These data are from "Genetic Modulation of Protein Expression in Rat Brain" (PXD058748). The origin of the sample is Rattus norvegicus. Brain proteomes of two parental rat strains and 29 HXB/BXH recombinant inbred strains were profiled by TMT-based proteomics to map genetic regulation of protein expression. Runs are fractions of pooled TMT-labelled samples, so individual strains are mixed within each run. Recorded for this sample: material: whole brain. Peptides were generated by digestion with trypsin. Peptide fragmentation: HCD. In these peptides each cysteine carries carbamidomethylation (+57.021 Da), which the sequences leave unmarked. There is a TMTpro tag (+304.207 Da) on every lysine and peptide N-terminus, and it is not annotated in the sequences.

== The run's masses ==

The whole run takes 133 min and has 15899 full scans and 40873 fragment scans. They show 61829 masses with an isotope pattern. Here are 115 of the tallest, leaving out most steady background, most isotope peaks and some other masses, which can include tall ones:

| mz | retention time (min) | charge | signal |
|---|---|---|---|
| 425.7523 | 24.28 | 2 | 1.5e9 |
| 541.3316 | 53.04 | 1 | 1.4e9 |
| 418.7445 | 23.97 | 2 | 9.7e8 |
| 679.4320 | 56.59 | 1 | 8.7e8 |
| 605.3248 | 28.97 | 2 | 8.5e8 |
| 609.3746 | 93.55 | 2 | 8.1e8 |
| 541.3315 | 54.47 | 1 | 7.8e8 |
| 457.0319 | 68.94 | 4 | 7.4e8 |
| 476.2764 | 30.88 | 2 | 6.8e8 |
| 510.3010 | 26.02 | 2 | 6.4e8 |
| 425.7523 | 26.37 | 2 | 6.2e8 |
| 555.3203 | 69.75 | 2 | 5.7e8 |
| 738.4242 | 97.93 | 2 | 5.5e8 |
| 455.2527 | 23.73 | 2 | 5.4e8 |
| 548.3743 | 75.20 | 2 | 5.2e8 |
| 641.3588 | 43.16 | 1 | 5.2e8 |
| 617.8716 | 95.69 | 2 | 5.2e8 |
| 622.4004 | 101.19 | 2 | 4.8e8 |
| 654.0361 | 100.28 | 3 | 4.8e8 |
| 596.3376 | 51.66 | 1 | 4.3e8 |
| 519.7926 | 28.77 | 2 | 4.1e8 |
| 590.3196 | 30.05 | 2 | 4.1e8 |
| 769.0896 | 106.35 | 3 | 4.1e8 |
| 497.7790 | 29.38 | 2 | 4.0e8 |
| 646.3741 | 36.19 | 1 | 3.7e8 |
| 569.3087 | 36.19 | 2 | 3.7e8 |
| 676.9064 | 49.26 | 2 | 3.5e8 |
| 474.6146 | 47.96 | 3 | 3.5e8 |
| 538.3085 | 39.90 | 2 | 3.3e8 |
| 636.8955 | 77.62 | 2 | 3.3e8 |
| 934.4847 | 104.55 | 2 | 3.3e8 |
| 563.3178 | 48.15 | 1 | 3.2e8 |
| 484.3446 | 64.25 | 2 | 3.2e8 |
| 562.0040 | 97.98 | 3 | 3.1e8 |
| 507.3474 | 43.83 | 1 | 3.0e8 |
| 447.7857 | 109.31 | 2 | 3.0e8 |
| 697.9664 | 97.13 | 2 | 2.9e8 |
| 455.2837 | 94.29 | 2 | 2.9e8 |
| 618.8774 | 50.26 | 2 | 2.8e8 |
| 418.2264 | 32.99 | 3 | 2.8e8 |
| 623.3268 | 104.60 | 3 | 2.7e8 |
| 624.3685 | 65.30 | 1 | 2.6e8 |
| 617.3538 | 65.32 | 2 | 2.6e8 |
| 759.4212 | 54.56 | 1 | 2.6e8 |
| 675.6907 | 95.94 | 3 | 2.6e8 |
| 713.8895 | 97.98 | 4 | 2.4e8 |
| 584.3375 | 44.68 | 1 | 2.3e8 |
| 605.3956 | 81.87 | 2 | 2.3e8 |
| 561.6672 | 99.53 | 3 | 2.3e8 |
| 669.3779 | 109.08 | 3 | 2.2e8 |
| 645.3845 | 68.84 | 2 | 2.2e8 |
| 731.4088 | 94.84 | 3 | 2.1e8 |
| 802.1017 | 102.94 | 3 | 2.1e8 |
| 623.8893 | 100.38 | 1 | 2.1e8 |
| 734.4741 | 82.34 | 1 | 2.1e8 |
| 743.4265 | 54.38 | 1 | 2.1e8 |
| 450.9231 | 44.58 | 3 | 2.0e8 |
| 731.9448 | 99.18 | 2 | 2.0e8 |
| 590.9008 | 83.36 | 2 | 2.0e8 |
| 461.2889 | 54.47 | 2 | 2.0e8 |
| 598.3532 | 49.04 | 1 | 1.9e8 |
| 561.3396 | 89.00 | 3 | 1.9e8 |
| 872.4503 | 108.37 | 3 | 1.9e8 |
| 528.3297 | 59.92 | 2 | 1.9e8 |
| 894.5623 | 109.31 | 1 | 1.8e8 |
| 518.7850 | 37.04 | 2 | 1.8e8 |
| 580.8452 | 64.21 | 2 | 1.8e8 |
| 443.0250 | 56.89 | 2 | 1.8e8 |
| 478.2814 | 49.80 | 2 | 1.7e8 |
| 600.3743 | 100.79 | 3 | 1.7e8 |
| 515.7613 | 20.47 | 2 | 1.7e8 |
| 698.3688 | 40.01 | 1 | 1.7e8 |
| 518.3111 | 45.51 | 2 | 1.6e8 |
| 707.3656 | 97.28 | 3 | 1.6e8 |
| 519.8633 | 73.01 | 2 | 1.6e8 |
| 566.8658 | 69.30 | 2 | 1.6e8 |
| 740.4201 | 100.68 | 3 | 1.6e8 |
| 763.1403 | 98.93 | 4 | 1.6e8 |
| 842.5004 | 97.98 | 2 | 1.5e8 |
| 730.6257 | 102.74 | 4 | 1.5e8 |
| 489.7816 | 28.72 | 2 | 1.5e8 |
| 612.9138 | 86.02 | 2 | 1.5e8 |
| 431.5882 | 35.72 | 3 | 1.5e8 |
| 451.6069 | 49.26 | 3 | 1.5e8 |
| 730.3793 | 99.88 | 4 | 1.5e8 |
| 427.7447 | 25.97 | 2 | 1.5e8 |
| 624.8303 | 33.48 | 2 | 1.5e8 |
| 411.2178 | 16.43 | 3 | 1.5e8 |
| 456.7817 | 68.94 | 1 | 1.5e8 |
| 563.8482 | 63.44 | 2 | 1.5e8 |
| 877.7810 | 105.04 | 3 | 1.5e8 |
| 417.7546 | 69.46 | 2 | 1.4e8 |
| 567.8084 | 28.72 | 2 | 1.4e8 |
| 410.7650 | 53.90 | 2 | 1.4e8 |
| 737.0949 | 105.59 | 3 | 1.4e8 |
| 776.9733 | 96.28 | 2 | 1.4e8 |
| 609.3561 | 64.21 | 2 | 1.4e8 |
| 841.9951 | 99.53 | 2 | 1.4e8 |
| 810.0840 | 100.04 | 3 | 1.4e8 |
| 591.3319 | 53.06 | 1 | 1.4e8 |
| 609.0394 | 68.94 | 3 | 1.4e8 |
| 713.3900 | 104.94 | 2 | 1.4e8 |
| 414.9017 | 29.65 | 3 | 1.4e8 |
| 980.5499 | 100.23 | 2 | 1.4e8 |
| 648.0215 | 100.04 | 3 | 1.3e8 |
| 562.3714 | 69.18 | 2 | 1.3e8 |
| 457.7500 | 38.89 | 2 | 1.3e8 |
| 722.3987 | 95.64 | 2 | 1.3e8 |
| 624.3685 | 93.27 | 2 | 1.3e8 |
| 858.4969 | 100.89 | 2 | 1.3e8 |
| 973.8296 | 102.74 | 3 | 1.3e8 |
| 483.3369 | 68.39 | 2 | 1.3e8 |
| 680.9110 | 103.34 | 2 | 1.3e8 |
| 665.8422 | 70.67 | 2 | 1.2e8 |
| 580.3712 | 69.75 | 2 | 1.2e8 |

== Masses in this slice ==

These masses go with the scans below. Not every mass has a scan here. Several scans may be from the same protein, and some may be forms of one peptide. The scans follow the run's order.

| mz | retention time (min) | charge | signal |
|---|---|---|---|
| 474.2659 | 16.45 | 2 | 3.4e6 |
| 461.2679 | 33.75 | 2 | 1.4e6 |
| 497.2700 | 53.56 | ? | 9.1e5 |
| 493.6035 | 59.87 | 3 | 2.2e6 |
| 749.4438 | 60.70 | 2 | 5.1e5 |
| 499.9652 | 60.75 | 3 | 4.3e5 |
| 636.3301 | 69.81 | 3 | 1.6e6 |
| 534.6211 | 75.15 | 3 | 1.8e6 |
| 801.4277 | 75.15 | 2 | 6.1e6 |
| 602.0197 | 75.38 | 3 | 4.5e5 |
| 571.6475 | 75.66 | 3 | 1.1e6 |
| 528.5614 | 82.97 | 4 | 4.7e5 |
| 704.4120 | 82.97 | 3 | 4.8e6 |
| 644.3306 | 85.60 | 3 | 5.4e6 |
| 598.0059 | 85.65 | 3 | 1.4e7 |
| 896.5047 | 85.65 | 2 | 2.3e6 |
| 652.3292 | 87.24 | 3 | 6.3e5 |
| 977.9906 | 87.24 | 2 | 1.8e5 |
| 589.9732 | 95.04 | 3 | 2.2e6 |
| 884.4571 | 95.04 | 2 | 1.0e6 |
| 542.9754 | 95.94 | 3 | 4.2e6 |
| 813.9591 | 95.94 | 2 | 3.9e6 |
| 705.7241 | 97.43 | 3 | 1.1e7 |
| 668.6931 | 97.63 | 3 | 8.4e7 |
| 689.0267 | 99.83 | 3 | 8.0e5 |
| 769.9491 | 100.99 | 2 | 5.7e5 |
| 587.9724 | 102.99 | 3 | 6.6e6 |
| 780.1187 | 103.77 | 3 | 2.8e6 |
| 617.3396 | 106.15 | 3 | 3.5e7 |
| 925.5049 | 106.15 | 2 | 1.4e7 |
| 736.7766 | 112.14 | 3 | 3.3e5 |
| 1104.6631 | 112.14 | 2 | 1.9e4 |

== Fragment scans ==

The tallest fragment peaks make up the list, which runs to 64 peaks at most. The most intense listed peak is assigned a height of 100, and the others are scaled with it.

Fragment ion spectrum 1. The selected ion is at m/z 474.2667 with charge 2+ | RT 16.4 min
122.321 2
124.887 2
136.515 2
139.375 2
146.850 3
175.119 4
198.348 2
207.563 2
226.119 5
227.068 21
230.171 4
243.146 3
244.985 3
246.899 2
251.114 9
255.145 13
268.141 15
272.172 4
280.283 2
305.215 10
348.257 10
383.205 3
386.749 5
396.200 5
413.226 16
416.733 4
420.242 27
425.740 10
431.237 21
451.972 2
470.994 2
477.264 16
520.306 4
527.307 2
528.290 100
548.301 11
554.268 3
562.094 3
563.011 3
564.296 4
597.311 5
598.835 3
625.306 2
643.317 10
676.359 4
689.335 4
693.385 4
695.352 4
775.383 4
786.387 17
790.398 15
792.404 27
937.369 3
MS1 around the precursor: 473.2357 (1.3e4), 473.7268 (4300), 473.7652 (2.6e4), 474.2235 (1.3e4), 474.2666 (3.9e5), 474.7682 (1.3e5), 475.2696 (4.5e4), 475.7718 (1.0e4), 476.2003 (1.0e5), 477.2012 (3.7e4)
Proposed peptide: unassigned

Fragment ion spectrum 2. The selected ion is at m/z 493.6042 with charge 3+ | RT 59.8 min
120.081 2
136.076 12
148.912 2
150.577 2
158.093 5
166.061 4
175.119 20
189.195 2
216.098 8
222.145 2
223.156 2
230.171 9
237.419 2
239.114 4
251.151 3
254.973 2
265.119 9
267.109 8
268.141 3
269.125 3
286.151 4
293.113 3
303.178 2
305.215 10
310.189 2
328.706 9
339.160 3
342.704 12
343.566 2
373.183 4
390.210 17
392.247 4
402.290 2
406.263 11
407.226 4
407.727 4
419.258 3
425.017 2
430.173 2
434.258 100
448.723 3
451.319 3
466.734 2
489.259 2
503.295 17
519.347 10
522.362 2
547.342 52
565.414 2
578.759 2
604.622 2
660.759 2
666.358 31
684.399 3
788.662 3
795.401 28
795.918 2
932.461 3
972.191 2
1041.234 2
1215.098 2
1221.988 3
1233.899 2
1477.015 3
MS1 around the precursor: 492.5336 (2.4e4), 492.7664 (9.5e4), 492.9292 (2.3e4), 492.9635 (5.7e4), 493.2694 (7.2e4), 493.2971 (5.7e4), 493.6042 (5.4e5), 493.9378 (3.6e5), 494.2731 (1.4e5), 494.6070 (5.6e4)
Proposed peptide: EIHEYLSQR, 0.99
From: ubiquitinyl hydrolase 1 (Usp32, A0ABK0LXJ2)
Explained peaks:
ion	m/z
Y immonium	136.076
y1-NH3	158.093
y1	175.119
int(SQ)	216.098
int(IH-CO)	223.156
int(HE-CO)	239.114
int(IH)	251.151
int(EY-CO)	265.119
int(HE)	267.109
y2-NH3	286.151
int(EY)	293.113
y2	303.178
tag ion	305.215
b3²⁺	342.704
y3-NH3	373.183
y3	390.210
a1	406.263
b4²⁺	407.226
int(HEY)	430.173
b1	434.258
y7²⁺	466.734
y4	503.295
a2	519.347
b2	547.342
y5	666.358
b3	684.399
y6	795.401
y7	932.461

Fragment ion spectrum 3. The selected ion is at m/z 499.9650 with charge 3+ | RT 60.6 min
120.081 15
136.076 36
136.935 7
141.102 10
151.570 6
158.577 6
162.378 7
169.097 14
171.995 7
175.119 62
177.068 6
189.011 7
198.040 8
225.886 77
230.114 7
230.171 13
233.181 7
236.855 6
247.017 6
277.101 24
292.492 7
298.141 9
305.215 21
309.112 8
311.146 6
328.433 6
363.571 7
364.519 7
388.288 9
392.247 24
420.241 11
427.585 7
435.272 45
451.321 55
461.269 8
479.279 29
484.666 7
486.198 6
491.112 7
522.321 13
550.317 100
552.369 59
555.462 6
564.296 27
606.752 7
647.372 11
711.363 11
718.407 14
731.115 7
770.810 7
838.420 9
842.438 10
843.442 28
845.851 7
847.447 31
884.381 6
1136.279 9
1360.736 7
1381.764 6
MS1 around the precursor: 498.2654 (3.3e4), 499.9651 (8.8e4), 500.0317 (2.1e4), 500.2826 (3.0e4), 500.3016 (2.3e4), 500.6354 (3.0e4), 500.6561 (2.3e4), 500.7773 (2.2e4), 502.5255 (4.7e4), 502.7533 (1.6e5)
Proposed peptide: SSAPAEVTK, 0.99
From: Endothelin receptor type B (Ednrb, P21451)
Explained peaks:
ion	m/z
int(PAE)	298.141
tag ion	305.215
b1	392.247
y1	451.321
b2-H2O	461.269
b2	479.279
a3	522.321
b3	550.317
y2	552.369
b4	647.372
b5	718.407
b6	847.447

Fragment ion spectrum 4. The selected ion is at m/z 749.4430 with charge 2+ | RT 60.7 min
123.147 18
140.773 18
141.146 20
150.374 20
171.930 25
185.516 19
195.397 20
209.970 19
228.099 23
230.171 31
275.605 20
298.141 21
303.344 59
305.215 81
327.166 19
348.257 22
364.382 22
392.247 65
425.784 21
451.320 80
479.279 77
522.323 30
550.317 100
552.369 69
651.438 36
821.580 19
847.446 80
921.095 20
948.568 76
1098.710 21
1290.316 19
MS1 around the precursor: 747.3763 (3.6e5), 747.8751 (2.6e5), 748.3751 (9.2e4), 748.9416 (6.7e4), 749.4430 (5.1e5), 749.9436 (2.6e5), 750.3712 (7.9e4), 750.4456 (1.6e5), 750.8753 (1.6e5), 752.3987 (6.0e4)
The same neutral mass as scan 3, at another charge and at about the same time. The peaks in common include that scan's b1, b2, b3, b6, y1 and y2.
Proposed peptide: SSAPAEVTK, 0.99
From: Endothelin receptor type B (Ednrb, P21451)
Explained peaks:
ion	m/z
int(PAE)	298.141
tag ion	305.215
int(SAPA)	327.166
b1	392.247
y1	451.320
b2	479.279
a3	522.323
b3	550.317
y2	552.369
y3	651.438
b6	847.446
y6	948.568

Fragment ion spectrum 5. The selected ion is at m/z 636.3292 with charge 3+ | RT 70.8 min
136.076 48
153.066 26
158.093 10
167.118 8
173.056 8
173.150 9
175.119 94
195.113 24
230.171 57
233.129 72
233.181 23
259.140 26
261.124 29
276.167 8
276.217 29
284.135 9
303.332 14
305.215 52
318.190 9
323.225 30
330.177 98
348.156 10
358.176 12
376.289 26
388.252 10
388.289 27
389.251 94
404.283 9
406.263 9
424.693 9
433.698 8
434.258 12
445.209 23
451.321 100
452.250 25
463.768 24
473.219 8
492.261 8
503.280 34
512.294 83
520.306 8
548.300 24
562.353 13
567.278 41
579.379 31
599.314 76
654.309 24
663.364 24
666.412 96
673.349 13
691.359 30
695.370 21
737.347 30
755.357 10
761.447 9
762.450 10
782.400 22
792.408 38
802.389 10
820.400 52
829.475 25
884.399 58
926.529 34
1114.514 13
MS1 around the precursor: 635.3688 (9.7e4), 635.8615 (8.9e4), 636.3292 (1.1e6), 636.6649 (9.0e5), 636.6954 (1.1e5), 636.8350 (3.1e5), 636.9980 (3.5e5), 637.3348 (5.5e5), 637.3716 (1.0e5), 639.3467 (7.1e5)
Proposed peptide: M[Oxidation]DSTEPPYSQK, 0.99
From: Elongation factor 1-alpha 1 (Eef1a1, P62630)
Explained peaks:
ion	m/z
Y immonium	136.076
tag ion	305.215
int(PYS)	348.156
int(PPY)	358.176
int(PPYS)	445.209
y1	451.321
b1	452.250
y5²⁺	463.768
b2-CH4SO	503.280
y6²⁺	512.294
y2-NH3	562.353
b2	567.278
y2	579.379
b3	654.309
y3	666.412
b4-CH4SO	691.359
b4-H2O	737.347
b4	755.357
b5-CH4SO	820.400
y4	829.475
b5	884.399
y5	926.529

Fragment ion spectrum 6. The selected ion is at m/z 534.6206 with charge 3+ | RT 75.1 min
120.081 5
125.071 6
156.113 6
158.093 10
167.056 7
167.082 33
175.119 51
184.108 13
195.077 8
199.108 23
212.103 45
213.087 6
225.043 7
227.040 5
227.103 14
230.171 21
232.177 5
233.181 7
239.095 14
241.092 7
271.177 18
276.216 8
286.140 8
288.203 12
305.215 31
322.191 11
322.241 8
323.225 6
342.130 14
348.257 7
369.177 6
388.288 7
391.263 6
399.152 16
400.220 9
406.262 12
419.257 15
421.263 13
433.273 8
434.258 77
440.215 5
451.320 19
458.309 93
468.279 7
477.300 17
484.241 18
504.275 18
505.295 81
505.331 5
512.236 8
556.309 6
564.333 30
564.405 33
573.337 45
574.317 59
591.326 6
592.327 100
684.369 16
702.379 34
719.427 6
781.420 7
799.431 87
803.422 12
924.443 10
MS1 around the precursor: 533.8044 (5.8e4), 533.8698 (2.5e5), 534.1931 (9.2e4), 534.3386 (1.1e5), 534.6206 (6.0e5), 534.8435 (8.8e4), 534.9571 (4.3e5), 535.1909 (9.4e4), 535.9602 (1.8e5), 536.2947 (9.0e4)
Proposed peptide: EASPNPEDGIIR, 0.99
From: Plexin-B2 (Plxnb2, A6K7K6)
Explained peaks:
ion	m/z
y1-NH3	158.093
y1	175.119
int(PN-CO)	184.108
int(PE-CO)	199.108
int(PN)	212.103
int(PE)	227.103
y2-NH3	271.177
int(DGI)	286.140
y2	288.203
tag ion	305.215
int(PED)	342.130
int(PEDG)	399.152
y7²⁺	400.220
a1	406.262
b1	434.258
y4	458.309
a2	477.300
b2	505.295
int(PEDGI)	512.236
y5-NH3	556.309
a3	564.333
y5	573.337
b3-H2O	574.317
b3	592.327
y6-H2O	684.369
y6	702.379
y7-H2O	781.420
y7	799.431
b5	803.422

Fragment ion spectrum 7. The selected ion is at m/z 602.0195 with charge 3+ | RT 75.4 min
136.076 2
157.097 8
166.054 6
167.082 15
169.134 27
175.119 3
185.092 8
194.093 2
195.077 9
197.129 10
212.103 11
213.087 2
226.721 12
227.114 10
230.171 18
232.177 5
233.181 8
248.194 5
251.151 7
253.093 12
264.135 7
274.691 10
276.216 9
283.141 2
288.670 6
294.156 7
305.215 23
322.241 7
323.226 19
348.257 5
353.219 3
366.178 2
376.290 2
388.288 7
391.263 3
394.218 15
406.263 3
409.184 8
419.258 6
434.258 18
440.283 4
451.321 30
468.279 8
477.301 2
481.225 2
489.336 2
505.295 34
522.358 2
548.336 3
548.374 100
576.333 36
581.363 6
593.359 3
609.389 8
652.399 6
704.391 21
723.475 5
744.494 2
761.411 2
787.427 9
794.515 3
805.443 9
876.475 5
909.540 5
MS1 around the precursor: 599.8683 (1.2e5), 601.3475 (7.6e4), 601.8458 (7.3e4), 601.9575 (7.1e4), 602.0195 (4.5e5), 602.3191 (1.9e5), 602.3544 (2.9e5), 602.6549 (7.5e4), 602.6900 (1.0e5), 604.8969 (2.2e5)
Proposed peptide: EAAQTAPSPVPK, 0.99
From: G1/S-specific cyclin-D3 (Ccnd3, P48961)
Explained peaks:
ion	m/z
int(PS-CO)	157.097
int(PS-H2O)	167.082
int(PV-CO)	169.134
int(PS)	185.092
int(PV)	197.129
y2²⁺	274.691
tag ion	305.215
a1	406.263
b1	434.258
y1	451.321
a2	477.301
b2	505.295
a3	548.336
y2	548.374
b3	576.333
b4	704.391
y4	744.494
b5-H2O	787.427
b5	805.443
b6	876.475

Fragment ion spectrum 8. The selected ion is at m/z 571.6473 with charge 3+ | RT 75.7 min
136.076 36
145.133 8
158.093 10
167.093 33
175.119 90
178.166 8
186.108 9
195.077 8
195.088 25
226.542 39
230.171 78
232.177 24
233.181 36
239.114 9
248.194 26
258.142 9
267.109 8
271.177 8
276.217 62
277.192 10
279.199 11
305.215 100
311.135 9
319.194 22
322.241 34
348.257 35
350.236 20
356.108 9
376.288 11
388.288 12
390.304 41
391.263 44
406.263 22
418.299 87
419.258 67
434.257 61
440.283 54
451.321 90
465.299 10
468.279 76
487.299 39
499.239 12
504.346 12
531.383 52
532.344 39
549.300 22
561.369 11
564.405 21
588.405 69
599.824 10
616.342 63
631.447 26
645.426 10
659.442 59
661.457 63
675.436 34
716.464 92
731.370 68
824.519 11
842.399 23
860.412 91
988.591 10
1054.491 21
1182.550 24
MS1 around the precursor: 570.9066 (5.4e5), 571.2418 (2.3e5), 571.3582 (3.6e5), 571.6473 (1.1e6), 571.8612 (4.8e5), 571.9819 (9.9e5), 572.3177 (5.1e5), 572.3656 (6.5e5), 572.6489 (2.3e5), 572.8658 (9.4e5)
Proposed peptide: LLGAGHEDEAQLR, 0.99
From: Sharpin (Sharpin, Q9EQL9)
Explained peaks:
ion	m/z
y1-NH3	158.093
y1	175.119
y2-NH3	271.177
tag ion	305.215
a1	390.304
b1	418.299
y4	487.299
y8²⁺	499.239
b2	531.383
b8²⁺	549.300
b3	588.405
y5	616.342
a4	631.447
b4	659.442
b5	716.464
y6	731.370
y7-H2O	842.399
y7	860.412
y9	1054.491
y11	1182.550

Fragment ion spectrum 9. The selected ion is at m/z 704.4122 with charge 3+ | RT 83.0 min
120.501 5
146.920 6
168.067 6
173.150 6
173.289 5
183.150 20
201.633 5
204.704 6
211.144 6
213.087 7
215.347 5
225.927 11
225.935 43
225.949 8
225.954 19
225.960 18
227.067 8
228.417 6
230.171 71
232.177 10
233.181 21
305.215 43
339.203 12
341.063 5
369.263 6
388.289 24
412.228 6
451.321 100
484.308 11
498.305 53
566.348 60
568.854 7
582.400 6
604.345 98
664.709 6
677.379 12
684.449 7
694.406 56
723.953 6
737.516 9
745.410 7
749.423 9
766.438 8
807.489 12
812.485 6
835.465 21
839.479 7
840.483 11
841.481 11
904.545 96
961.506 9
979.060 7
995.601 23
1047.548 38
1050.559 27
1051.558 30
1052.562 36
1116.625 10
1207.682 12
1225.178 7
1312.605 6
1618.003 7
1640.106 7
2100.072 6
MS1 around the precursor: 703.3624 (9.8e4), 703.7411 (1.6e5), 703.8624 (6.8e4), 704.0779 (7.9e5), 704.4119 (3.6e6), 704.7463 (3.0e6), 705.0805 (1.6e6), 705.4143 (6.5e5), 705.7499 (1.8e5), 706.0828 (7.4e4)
Proposed peptide: KEEPDPLQDK, 0.99
From: Protein FAM210A (Fam210a, Q5XIJ4)
Explained peaks:
ion	m/z
int(PL-CO)	183.150
int(PL)	211.144
int(PD)	213.087
tag ion	305.215
int(PLQ)	339.203
b1²⁺	369.263
y1	451.321
b3²⁺	498.305
y2	566.348
b5²⁺	604.345
y3-NH3	677.379
y3	694.406
b1	737.516
y4	807.489
y5	904.545
b3	995.601
y7	1116.625
b5	1207.682

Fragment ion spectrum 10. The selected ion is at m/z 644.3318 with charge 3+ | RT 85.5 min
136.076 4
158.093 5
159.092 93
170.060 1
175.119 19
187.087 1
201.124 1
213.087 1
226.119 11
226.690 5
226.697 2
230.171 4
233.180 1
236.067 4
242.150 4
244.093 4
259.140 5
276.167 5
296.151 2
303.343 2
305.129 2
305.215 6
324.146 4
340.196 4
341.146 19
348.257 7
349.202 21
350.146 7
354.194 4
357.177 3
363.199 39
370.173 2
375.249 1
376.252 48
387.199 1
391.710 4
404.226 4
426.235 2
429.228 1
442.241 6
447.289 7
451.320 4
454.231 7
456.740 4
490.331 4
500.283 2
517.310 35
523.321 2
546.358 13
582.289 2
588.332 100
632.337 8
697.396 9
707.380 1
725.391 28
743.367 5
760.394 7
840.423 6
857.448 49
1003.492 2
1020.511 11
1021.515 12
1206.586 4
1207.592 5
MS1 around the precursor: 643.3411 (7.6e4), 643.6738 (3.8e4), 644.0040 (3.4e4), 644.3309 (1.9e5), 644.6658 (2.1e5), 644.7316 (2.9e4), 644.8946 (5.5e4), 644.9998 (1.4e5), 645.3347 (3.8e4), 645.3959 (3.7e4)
Proposed peptide: APDHWYPQDLQTR, 0.99
From: glutathione transferase (Gstt3, A0A8I6GKZ0)
Explained peaks:
ion	m/z
Y immonium	136.076
y1-NH3	158.093
W immonium	159.092
y1	175.119
int(PD)	213.087
int(PQ)	226.119
int(LQ)	242.150
int(QD)	244.093
y2-NH3	259.140
y2	276.167
int(HW-CO)	296.151
tag ion	305.215
int(HW)	324.146
int(PQD)	341.146
a1	348.257
int(PDH)	350.146
b4-H2O²⁺	354.194
int(QDL)	357.177
b4²⁺	363.199
b1	376.252
y3-NH3	387.199
y3	404.226
y7²⁺	429.228
int(PQDL)	454.231
y4-NH3	500.283
y4	517.310
int(PQDLQ)	582.289
b3	588.332
y5	632.337
a4	697.396
b4-H2O	707.380
b4	725.391
y6-NH3	743.367
y6	760.394
y7-NH3	840.423
y7	857.448
y8-NH3	1003.492
y8	1020.511
y8+i	1021.515
y9	1206.586
y9+i	1207.592

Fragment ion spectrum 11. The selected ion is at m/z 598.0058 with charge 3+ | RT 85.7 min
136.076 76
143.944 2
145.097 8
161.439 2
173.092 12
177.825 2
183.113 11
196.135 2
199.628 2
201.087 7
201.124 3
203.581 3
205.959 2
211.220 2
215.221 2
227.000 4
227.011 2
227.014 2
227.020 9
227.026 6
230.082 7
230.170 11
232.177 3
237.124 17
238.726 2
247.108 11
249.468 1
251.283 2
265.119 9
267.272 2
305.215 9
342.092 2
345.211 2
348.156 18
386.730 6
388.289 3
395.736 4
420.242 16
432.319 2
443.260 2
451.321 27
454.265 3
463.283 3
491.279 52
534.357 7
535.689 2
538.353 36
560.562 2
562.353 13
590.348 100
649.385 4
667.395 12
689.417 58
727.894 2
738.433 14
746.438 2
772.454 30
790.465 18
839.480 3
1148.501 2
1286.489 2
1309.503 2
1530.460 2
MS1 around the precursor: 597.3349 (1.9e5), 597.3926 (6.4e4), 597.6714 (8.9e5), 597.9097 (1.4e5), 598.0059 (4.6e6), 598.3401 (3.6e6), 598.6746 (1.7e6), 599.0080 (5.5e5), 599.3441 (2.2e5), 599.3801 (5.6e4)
Proposed peptide: DAVVTYTAESK, 0.99
From: Solute carrier family 12 member 2 (Slc12a2, E9PTX9)
Explained peaks:
ion	m/z
Y immonium	136.076
int(TA-CO)	145.097
int(TA)	173.092
int(VT-H2O)	183.113
int(AE)	201.087
int(VT)	201.124
int(TY-CO)	237.124
int(TY-H2O)	247.108
int(TY)	265.119
tag ion	305.215
b1	420.242
y1	451.321
a2	463.283
b2	491.279
y2	538.353
a3	562.353
b3	590.348
y3-H2O	649.385
y3	667.395
b4	689.417
y4	738.433
b5-H2O	772.454
b5	790.465
y5	839.480

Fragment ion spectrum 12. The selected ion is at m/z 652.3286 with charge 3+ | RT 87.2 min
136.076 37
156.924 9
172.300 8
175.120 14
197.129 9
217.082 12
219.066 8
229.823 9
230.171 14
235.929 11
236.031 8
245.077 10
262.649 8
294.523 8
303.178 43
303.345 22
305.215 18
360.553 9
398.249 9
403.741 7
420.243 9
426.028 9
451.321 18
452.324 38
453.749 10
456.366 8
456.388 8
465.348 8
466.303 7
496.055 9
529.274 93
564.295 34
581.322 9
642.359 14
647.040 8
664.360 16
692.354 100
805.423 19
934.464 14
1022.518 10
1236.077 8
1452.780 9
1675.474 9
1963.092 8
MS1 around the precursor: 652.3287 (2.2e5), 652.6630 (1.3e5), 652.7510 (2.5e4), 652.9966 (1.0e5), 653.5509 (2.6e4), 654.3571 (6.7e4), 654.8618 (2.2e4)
Proposed peptide: DSGQLTDEYLPEQR, 0.99
From: Nidogen-2 (Nid2, B5DFC9)
Explained peaks:
ion	m/z
Y immonium	136.076
y1	175.120
int(TD)	217.082
int(DE)	245.077
y2	303.178
tag ion	305.215
b1	420.243
y4	529.274
b3	564.295
y5	642.359
a4	664.360
b4	692.354
y7	934.464

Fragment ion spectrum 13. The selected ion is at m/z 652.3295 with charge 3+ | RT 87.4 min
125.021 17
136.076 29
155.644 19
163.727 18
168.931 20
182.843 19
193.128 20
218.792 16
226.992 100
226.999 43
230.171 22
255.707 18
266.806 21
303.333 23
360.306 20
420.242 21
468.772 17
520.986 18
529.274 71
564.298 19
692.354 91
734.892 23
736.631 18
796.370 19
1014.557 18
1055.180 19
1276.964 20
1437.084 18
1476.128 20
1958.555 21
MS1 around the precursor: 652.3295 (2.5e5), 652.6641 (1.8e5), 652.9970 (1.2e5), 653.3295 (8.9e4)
The same precursor as scan 12 and at about the same time. Shared peaks include that scan's b1, b3, b4 and y4.
Proposed peptide: DSGQLTDEYLPEQR, 0.90
From: Nidogen-2 (Nid2, B5DFC9)
Explained peaks:
ion	m/z
Y immonium	136.076
b1	420.242
y4	529.274
b3	564.298
b4	692.354

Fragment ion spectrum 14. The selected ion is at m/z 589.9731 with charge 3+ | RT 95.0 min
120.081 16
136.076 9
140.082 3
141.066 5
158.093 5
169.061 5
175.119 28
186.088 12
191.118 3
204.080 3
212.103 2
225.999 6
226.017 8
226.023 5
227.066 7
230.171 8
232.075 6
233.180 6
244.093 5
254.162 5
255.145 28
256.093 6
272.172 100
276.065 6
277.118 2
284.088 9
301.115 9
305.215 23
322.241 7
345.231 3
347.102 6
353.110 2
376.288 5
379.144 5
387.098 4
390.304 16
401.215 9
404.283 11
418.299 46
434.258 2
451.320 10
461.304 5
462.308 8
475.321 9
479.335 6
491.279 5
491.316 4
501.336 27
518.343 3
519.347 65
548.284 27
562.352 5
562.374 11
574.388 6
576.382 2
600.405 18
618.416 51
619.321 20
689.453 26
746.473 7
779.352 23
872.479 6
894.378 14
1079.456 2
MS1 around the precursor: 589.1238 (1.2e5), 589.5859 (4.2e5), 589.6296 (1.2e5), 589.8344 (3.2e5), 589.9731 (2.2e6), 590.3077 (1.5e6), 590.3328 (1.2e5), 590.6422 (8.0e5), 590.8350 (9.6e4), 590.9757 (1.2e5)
Proposed peptide: ITVAGQDCAFEPR, 0.99
From: Plexin-B2 (Plxnb2, A6K7K6)
Explained peaks:
ion	m/z
F immonium	120.081
y1-NH3	158.093
y1	175.119
int(GQ)	186.088
int(CA-CO)	204.080
int(CA)	232.075
int(QD)	244.093
y2-H2O	254.162
y2-NH3	255.145
y2	272.172
int(DC)	276.065
int(FE)	277.118
int(GQD)	301.115
tag ion	305.215
int(DCA)	347.102
int(CAF)	379.144
a1	390.304
y3	401.215
b1	418.299
b2-H2O	501.336
b2	519.347
y4	548.284
b3-H2O	600.405
b3	618.416
y5	619.321
b4	689.453
b5	746.473
y6	779.352
y7	894.378
y9	1079.456

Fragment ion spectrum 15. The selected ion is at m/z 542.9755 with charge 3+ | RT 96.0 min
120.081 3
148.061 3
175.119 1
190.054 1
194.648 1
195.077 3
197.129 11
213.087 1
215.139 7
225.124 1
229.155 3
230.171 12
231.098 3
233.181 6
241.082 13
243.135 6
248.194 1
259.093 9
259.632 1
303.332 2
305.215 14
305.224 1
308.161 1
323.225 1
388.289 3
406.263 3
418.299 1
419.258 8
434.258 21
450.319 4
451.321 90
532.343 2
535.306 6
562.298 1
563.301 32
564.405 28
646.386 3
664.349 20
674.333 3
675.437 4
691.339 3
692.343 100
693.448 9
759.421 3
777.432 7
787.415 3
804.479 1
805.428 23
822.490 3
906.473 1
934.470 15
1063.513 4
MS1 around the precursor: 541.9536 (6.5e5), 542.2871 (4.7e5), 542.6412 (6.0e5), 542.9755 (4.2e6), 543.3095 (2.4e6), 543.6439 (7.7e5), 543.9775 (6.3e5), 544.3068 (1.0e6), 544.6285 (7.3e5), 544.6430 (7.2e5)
Proposed peptide: EEELEELK, 0.99
From: NEFA-interacting nuclear protein NIP30 (Psme3ip1, Q6AY90)
Explained peaks:
ion	m/z
int(EL-CO)	215.139
int(EL-H2O)	225.124
int(EE-CO)	231.098
int(EE-H2O)	241.082
int(EL)	243.135
int(EE)	259.093
tag ion	305.215
a1	406.263
b1	434.258
y1	451.321
a2	535.306
b2	563.301
y2	564.405
a3	664.349
b3-H2O	674.333
y3-H2O	675.437
b3	692.343
y3	693.448
a4	777.432
b4-H2O	787.415
y4-H2O	804.479
b4	805.428
y4	822.490
a5	906.473
b5	934.470
b6	1063.513

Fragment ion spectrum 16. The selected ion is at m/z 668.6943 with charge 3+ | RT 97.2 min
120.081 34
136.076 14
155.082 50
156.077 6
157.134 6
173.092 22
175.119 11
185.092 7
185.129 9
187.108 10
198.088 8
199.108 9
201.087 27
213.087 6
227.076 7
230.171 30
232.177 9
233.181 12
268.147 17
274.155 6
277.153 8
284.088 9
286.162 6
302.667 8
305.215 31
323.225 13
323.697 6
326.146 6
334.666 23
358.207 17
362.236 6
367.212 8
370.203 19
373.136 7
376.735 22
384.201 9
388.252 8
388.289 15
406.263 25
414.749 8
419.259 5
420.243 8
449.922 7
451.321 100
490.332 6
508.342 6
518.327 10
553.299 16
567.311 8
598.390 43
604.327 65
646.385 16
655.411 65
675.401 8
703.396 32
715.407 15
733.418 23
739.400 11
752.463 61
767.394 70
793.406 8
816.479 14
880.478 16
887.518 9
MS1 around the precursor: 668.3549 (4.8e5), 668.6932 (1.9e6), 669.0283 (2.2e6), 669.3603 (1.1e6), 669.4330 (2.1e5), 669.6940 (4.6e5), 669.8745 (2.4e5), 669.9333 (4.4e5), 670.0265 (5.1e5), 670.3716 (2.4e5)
Proposed peptide: TM[Oxidation]DVIAEGDPGFK, 0.99
From: Family with sequence similarity 114, member A2 (Fam114a2, A0ABK0LAK6)
Explained peaks:
ion	m/z
F immonium	120.081
tag ion	305.215
int(AEGD)	373.136
y4²⁺	376.735
b1	406.263
y1	451.321
b2	553.299
y2	598.390
b3-CH4SO	604.327
y3	655.411
b4-CH4SO	703.396
a4	739.400
y4	752.463
b4	767.394
b5-CH4SO	816.479
b5	880.478
b6-CH4SO	887.518

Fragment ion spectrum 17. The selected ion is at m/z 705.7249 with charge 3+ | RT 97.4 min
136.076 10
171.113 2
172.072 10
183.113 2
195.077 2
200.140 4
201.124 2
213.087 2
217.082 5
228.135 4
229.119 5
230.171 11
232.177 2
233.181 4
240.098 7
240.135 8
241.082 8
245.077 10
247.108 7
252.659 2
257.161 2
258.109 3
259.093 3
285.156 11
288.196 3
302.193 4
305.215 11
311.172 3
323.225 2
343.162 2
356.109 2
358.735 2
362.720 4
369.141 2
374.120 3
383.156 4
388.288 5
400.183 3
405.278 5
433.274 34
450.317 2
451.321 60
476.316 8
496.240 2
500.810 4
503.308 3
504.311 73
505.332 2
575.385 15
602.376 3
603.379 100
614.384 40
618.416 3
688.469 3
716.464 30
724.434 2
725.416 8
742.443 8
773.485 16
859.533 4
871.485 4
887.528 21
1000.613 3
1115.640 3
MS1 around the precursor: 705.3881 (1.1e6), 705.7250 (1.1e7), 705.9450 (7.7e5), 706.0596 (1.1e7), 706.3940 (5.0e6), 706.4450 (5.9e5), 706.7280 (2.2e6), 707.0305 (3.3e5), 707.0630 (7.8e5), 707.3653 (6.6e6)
Proposed peptide: QAVIGNLDEEQYK, 0.99
From: SBF1/SBF2 domain-containing protein (6430548M08Rikl, A6IZL7)
Explained peaks:
ion	m/z
Y immonium	136.076
int(AV)	171.113
int(GN)	172.072
int(NL-CO)	200.140
int(LD-CO)	201.124
int(DE-CO)	217.082
int(NL)	228.135
int(LD)	229.119
int(EQ-H2O)	240.098
int(EE-H2O)	241.082
int(DE)	245.077
int(EQ)	258.109
int(EE)	259.093
int(IGN)	285.156
tag ion	305.215
int(NLD)	343.162
int(DEE-H2O)	356.109
int(DEE)	374.120
int(GNLD)	400.183
a1	405.278
b1	433.274
y1	451.321
a2	476.316
b2	504.311
a3	575.385
b3	603.379
y2	614.384
a4	688.469
b4	716.464
y3-H2O	724.434
y3-NH3	725.416
y3	742.443
b5	773.485
a6	859.533
y4	871.485
b6	887.528
b7	1000.613
b8	1115.640

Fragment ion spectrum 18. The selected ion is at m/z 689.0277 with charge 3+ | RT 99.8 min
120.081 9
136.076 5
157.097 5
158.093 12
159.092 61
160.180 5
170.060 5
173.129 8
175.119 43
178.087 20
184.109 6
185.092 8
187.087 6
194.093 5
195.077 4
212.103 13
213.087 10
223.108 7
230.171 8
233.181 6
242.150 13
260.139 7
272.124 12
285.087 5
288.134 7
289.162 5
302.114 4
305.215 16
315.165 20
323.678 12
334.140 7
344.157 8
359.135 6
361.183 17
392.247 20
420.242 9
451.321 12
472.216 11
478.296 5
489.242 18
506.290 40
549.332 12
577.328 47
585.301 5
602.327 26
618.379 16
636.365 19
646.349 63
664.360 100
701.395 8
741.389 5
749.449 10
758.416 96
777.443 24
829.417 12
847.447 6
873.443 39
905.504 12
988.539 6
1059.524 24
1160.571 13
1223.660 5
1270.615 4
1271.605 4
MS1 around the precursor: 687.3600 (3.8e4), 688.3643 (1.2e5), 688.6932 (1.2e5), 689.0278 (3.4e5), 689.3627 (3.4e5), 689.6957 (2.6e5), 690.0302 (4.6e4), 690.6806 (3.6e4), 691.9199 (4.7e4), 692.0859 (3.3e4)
Proposed peptide: SNASIQTWDGVLQGER, 0.99
From: Double-stranded RNA-specific editase 1 (Adarb1, P51400)
Explained peaks:
ion	m/z
int(GV)	157.097
y1-NH3	158.093
W immonium	159.092
y1	175.119
int(IQ)	242.150
int(TW-CO)	260.139
int(DGV)	272.124
int(TW)	288.134
int(WD)	302.114
tag ion	305.215
y3-NH3	344.157
int(WDG)	359.135
y3	361.183
b1	392.247
y4-NH3	472.216
a2	478.296
y4	489.242
b2	506.290
a3	549.332
b3	577.328
y5-NH3	585.301
y5	602.327
a4	636.365
b4-H2O	646.349
b4	664.360
y6	701.395
y7-NH3	741.389
a5	749.449
y7	758.416
b5	777.443
y8	873.443
b6	905.504
b7-H2O	988.539
y9	1059.524
y10	1160.571
y11-H2O	1270.615
y11-NH3	1271.605

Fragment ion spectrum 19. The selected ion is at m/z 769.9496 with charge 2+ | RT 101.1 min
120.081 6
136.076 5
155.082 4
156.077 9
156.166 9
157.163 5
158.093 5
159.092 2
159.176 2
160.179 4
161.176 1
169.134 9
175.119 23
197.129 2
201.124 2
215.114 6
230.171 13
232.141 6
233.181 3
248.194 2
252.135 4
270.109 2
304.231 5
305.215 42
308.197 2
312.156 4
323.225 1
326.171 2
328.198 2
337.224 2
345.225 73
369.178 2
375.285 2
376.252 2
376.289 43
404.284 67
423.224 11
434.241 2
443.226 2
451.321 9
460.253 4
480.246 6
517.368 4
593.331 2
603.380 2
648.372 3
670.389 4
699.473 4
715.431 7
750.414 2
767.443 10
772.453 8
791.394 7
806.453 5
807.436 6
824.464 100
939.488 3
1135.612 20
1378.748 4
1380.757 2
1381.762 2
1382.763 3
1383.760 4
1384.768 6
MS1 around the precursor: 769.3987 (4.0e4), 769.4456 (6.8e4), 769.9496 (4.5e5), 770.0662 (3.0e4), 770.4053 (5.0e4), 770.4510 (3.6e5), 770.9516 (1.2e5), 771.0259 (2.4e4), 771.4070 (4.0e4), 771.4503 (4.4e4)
Proposed peptide: VPVDGPPIDIGR, 0.99
From: Cation-independent mannose-6-phosphate receptor (Igf2r, G3V824)
Explained peaks:
ion	m/z
int(GP)	155.082
y1-NH3	158.093
int(PV-CO)	169.134
y1	175.119
int(PV)	197.129
y2-NH3	215.114
y2	232.141
int(GPP)	252.135
int(DGP)	270.109
tag ion	305.215
int(PPI)	308.197
int(PVD)	312.156
int(PID)	326.171
y3-NH3	328.198
y3	345.225
int(PVDG)	369.178
a1	376.289
b1	404.284
int(PPID)	423.224
y4-NH3	443.226
y4	460.253
int(PPIDIG)	593.331
y6	670.389
b4	715.431
y7-NH3	750.414
y7	767.443
b5	772.453
y8-H2O	806.453
y8-NH3	807.436
y8	824.464
y9	939.488
y11	1135.612

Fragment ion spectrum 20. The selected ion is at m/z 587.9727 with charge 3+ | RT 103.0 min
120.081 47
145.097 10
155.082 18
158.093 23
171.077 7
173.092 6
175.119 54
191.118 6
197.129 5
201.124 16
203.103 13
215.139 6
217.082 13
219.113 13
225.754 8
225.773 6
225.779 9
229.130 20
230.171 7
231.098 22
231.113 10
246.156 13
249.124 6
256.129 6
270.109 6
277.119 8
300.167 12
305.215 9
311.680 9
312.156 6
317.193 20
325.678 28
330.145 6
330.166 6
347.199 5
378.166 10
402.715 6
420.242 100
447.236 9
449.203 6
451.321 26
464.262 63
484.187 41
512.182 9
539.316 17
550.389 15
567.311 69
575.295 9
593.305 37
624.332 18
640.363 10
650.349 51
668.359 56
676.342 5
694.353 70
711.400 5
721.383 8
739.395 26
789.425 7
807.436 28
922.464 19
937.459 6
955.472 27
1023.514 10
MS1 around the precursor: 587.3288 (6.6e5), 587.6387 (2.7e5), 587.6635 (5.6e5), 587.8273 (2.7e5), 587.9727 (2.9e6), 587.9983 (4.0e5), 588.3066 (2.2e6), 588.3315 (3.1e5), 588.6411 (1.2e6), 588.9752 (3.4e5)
Proposed peptide: DFTATDLTEFAAR, 0.99
From: 3-ketoacyl-CoA thiolase, mitochondrial (Acaa2, P13437)
Explained peaks:
ion	m/z
F immonium	120.081
int(TA-CO)	145.097
int(TA-H2O)	155.082
y1-NH3	158.093
int(TA)	173.092
y1	175.119
int(FA-CO)	191.118
int(LT-H2O)	197.129
int(TE-CO)	203.103
int(LT)	215.139
int(TD)	217.082
int(FA)	219.113
y2-NH3	229.130
int(TE)	231.098
int(FT-H2O)	231.113
y2	246.156
int(FT)	249.124
int(EF)	277.119
y3-NH3	300.167
tag ion	305.215
int(TDL-H2O)	312.156
y3	317.193
int(TDL)	330.166
int(TEF)	378.166
b1	420.242
y4-NH3	447.236
int(TEFA)	449.203
y4	464.262
a2	539.316
b2	567.311
y5-H2O	575.295
y5	593.305
a3	640.363
b3-H2O	650.349
b3	668.359
y6-H2O	676.342
y6	694.353
a4	711.400
b4-H2O	721.383
b4	739.395
y7-H2O	789.425
y7	807.436
y8	922.464
b6-H2O	937.459
b6	955.472
y9	1023.514

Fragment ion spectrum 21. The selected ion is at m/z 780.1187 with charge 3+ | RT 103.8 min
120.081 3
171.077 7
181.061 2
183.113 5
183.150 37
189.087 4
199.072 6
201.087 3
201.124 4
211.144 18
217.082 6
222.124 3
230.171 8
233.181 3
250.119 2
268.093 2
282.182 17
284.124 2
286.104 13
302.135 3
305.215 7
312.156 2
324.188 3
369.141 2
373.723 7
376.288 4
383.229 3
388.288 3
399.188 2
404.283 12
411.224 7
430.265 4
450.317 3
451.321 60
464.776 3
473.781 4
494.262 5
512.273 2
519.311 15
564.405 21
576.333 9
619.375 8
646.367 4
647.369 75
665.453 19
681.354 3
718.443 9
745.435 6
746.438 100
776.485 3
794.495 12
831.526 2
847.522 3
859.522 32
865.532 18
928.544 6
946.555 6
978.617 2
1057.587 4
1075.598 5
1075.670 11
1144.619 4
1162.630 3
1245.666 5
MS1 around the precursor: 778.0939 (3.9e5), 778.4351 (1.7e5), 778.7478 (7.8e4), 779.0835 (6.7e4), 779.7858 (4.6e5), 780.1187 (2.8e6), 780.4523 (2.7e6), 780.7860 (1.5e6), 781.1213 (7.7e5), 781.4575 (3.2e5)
Proposed peptide: VDGAVISESTPIAETIK, 0.99
From: Lamina-associated polypeptide 2, isoform beta (Tmpo, Q62733)
Explained peaks:
ion	m/z
int(ST-H2O)	171.077
int(IS-H2O)	183.113
int(PI-CO)	183.150
int(ST)	189.087
int(SE-H2O)	199.072
int(AE)	201.087
int(IS)	201.124
int(PI)	211.144
int(SE)	217.082
int(PIA)	282.182
int(AET-H2O)	284.124
int(AET)	302.135
tag ion	305.215
a1	376.288
int(TPIA)	383.229
b1	404.283
int(PIAE)	411.224
y1	451.321
int(PIAET)	512.273
b2	519.311
y2	564.405
b3	576.333
a4	619.375
b4	647.369
y3	665.453
a5	718.443
b5	746.438
y4-H2O	776.485
y4	794.495
a6	831.526
y5-H2O	847.522
b6	859.522
y5	865.532
b7-H2O	928.544
b7	946.555
y6	978.617
b8-H2O	1057.587
b8	1075.598
y7	1075.670
b9-H2O	1144.619
b9	1162.630
b10-H2O	1245.666

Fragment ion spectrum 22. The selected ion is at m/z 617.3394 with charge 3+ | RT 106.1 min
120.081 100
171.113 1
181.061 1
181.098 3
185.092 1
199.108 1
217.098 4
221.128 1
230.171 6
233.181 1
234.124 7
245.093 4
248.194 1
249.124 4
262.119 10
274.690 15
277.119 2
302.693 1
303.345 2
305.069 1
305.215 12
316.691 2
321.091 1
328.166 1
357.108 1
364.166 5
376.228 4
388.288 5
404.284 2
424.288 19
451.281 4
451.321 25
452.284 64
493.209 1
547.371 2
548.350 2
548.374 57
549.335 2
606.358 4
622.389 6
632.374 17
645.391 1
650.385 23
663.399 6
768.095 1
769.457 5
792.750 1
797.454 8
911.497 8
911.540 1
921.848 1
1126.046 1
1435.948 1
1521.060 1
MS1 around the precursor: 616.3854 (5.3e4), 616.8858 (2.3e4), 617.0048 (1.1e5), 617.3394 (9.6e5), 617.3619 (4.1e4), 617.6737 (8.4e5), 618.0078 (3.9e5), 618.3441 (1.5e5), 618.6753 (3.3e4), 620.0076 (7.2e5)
Proposed peptide: FPTFNFEDPK, 0.99
From: ATP synthase peripheral stalk subunit F6, mitochondrial (Atp5pf, P21571)
Explained peaks:
ion	m/z
F immonium	120.081
int(PT-CO)	171.113
int(PT-H2O)	181.098
int(PT)	199.108
int(TF-CO)	221.128
int(FN-CO)	234.124
int(TF)	249.124
int(FN)	262.119
y2²⁺	274.690
int(FE)	277.119
tag ion	305.215
a1	424.288
y1	451.321
b1	452.284
y2	548.374
b2	549.335
a3	622.389
b3-H2O	632.374
y3-H2O	645.391
b3	650.385
y3	663.399
a4	769.457
b4	797.454
b5	911.497

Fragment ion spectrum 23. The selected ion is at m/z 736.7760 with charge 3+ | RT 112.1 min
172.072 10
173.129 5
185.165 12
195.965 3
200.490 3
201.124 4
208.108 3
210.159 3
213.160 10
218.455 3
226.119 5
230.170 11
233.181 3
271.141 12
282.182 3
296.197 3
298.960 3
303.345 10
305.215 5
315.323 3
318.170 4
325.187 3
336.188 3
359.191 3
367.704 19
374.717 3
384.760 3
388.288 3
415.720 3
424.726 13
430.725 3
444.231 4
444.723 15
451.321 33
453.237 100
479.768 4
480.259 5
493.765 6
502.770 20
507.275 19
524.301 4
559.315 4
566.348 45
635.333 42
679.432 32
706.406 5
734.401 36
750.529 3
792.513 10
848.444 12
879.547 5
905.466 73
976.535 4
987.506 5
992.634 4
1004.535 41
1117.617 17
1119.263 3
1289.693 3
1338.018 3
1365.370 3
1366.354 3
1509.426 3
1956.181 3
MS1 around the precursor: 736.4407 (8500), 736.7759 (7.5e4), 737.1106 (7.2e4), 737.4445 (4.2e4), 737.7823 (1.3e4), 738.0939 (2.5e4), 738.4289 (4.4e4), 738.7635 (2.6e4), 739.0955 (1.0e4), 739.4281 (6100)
Proposed peptide: SDQVNGVLVLSLLDK, 0.99
From: Caveolae-associated protein 1 (Cavin1, P85125)
Explained peaks:
ion	m/z
int(NG)	172.072
int(LS-CO)	173.129
int(VL-CO)	185.165
int(LS)	201.124
int(VL)	213.160
int(VNG)	271.141
tag ion	305.215
y1	451.321
b2	507.275
y2	566.348
b3	635.333
y3	679.432
a4	706.406
b4	734.401
y4	792.513
b5	848.444
y5	879.547
b6	905.466
a7	976.535
b7-NH3	987.506
y6	992.634
b7	1004.535
b8	1117.617

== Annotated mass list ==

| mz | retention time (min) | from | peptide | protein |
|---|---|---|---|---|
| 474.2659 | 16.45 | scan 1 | no label | - |
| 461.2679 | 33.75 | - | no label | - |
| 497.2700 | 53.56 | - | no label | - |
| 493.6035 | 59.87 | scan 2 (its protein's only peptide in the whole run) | EIHEYLSQR | Usp32 (rests on one peptide) |
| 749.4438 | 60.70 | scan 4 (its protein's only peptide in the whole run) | SSAPAEVTK | Ednrb (rests on one peptide) |
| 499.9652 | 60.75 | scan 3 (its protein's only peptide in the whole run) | SSAPAEVTK | Ednrb (rests on one peptide) |
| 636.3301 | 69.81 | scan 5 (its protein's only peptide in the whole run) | M[Oxidation]DSTEPPYSQK | Eef1a1 (rests on one peptide) |
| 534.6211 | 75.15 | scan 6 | EASPNPEDGIIR | Plxnb2 |
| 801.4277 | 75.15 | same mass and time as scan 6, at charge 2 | EASPNPEDGIIR | Plxnb2 |
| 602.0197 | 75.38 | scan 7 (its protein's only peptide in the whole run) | EAAQTAPSPVPK | Ccnd3 (rests on one peptide) |
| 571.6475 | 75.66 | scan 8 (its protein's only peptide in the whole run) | LLGAGHEDEAQLR | Sharpin (rests on one peptide) |
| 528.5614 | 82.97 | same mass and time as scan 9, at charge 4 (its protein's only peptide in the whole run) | KEEPDPLQDK | Fam210a (rests on one peptide) |
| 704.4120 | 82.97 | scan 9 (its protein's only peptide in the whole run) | KEEPDPLQDK | Fam210a (rests on one peptide) |
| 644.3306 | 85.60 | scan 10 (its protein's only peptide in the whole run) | APDHWYPQDLQTR | Gstt3 (rests on one peptide) |
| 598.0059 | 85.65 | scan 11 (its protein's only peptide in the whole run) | DAVVTYTAESK | Slc12a2 (rests on one peptide) |
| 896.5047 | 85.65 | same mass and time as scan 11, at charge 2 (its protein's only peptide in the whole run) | DAVVTYTAESK | Slc12a2 (rests on one peptide) |
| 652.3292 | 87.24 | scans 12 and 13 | DSGQLTDEYLPEQR | Nid2 |
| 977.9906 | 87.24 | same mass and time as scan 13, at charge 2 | DSGQLTDEYLPEQR | Nid2 |
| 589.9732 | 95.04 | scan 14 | ITVAGQDCAFEPR | Plxnb2 |
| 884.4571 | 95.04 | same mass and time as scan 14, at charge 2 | ITVAGQDCAFEPR | Plxnb2 |
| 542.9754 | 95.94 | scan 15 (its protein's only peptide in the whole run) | EEELEELK | Psme3ip1 (rests on one peptide) |
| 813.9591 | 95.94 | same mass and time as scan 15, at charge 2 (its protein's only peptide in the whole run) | EEELEELK | Psme3ip1 (rests on one peptide) |
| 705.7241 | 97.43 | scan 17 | QAVIGNLDEEQYK | SBF1/SBF2 domain-containing protein (A6IZL7) |
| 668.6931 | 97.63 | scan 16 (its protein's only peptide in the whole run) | TM[Oxidation]DVIAEGDPGFK | Fam114a2 (rests on one peptide) |
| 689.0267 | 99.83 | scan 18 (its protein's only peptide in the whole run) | SNASIQTWDGVLQGER | Adarb1 (rests on one peptide) |
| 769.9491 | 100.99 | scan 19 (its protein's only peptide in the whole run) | VPVDGPPIDIGR | Igf2r (rests on one peptide) |
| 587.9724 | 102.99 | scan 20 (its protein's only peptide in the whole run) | DFTATDLTEFAAR | Acaa2 (rests on one peptide) |
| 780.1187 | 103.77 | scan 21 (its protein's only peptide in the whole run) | VDGAVISESTPIAETIK | Tmpo (rests on one peptide) |
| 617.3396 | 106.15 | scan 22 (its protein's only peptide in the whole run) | FPTFNFEDPK | Atp5pf (rests on one peptide) |
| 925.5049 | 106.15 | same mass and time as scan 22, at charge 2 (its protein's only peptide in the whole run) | FPTFNFEDPK | Atp5pf (rests on one peptide) |
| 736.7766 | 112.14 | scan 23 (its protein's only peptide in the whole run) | SDQVNGVLVLSLLDK | Cavin1 (rests on one peptide) |
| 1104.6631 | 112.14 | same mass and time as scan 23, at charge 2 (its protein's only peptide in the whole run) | SDQVNGVLVLSLLDK | Cavin1 (rests on one peptide) |

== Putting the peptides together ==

- Scans 6 and 14: 2 peptides of Plexin-B2 (Plxnb2, A6K7K6). These scans cover residues 650-661 and 841-853 of its 1841 residues.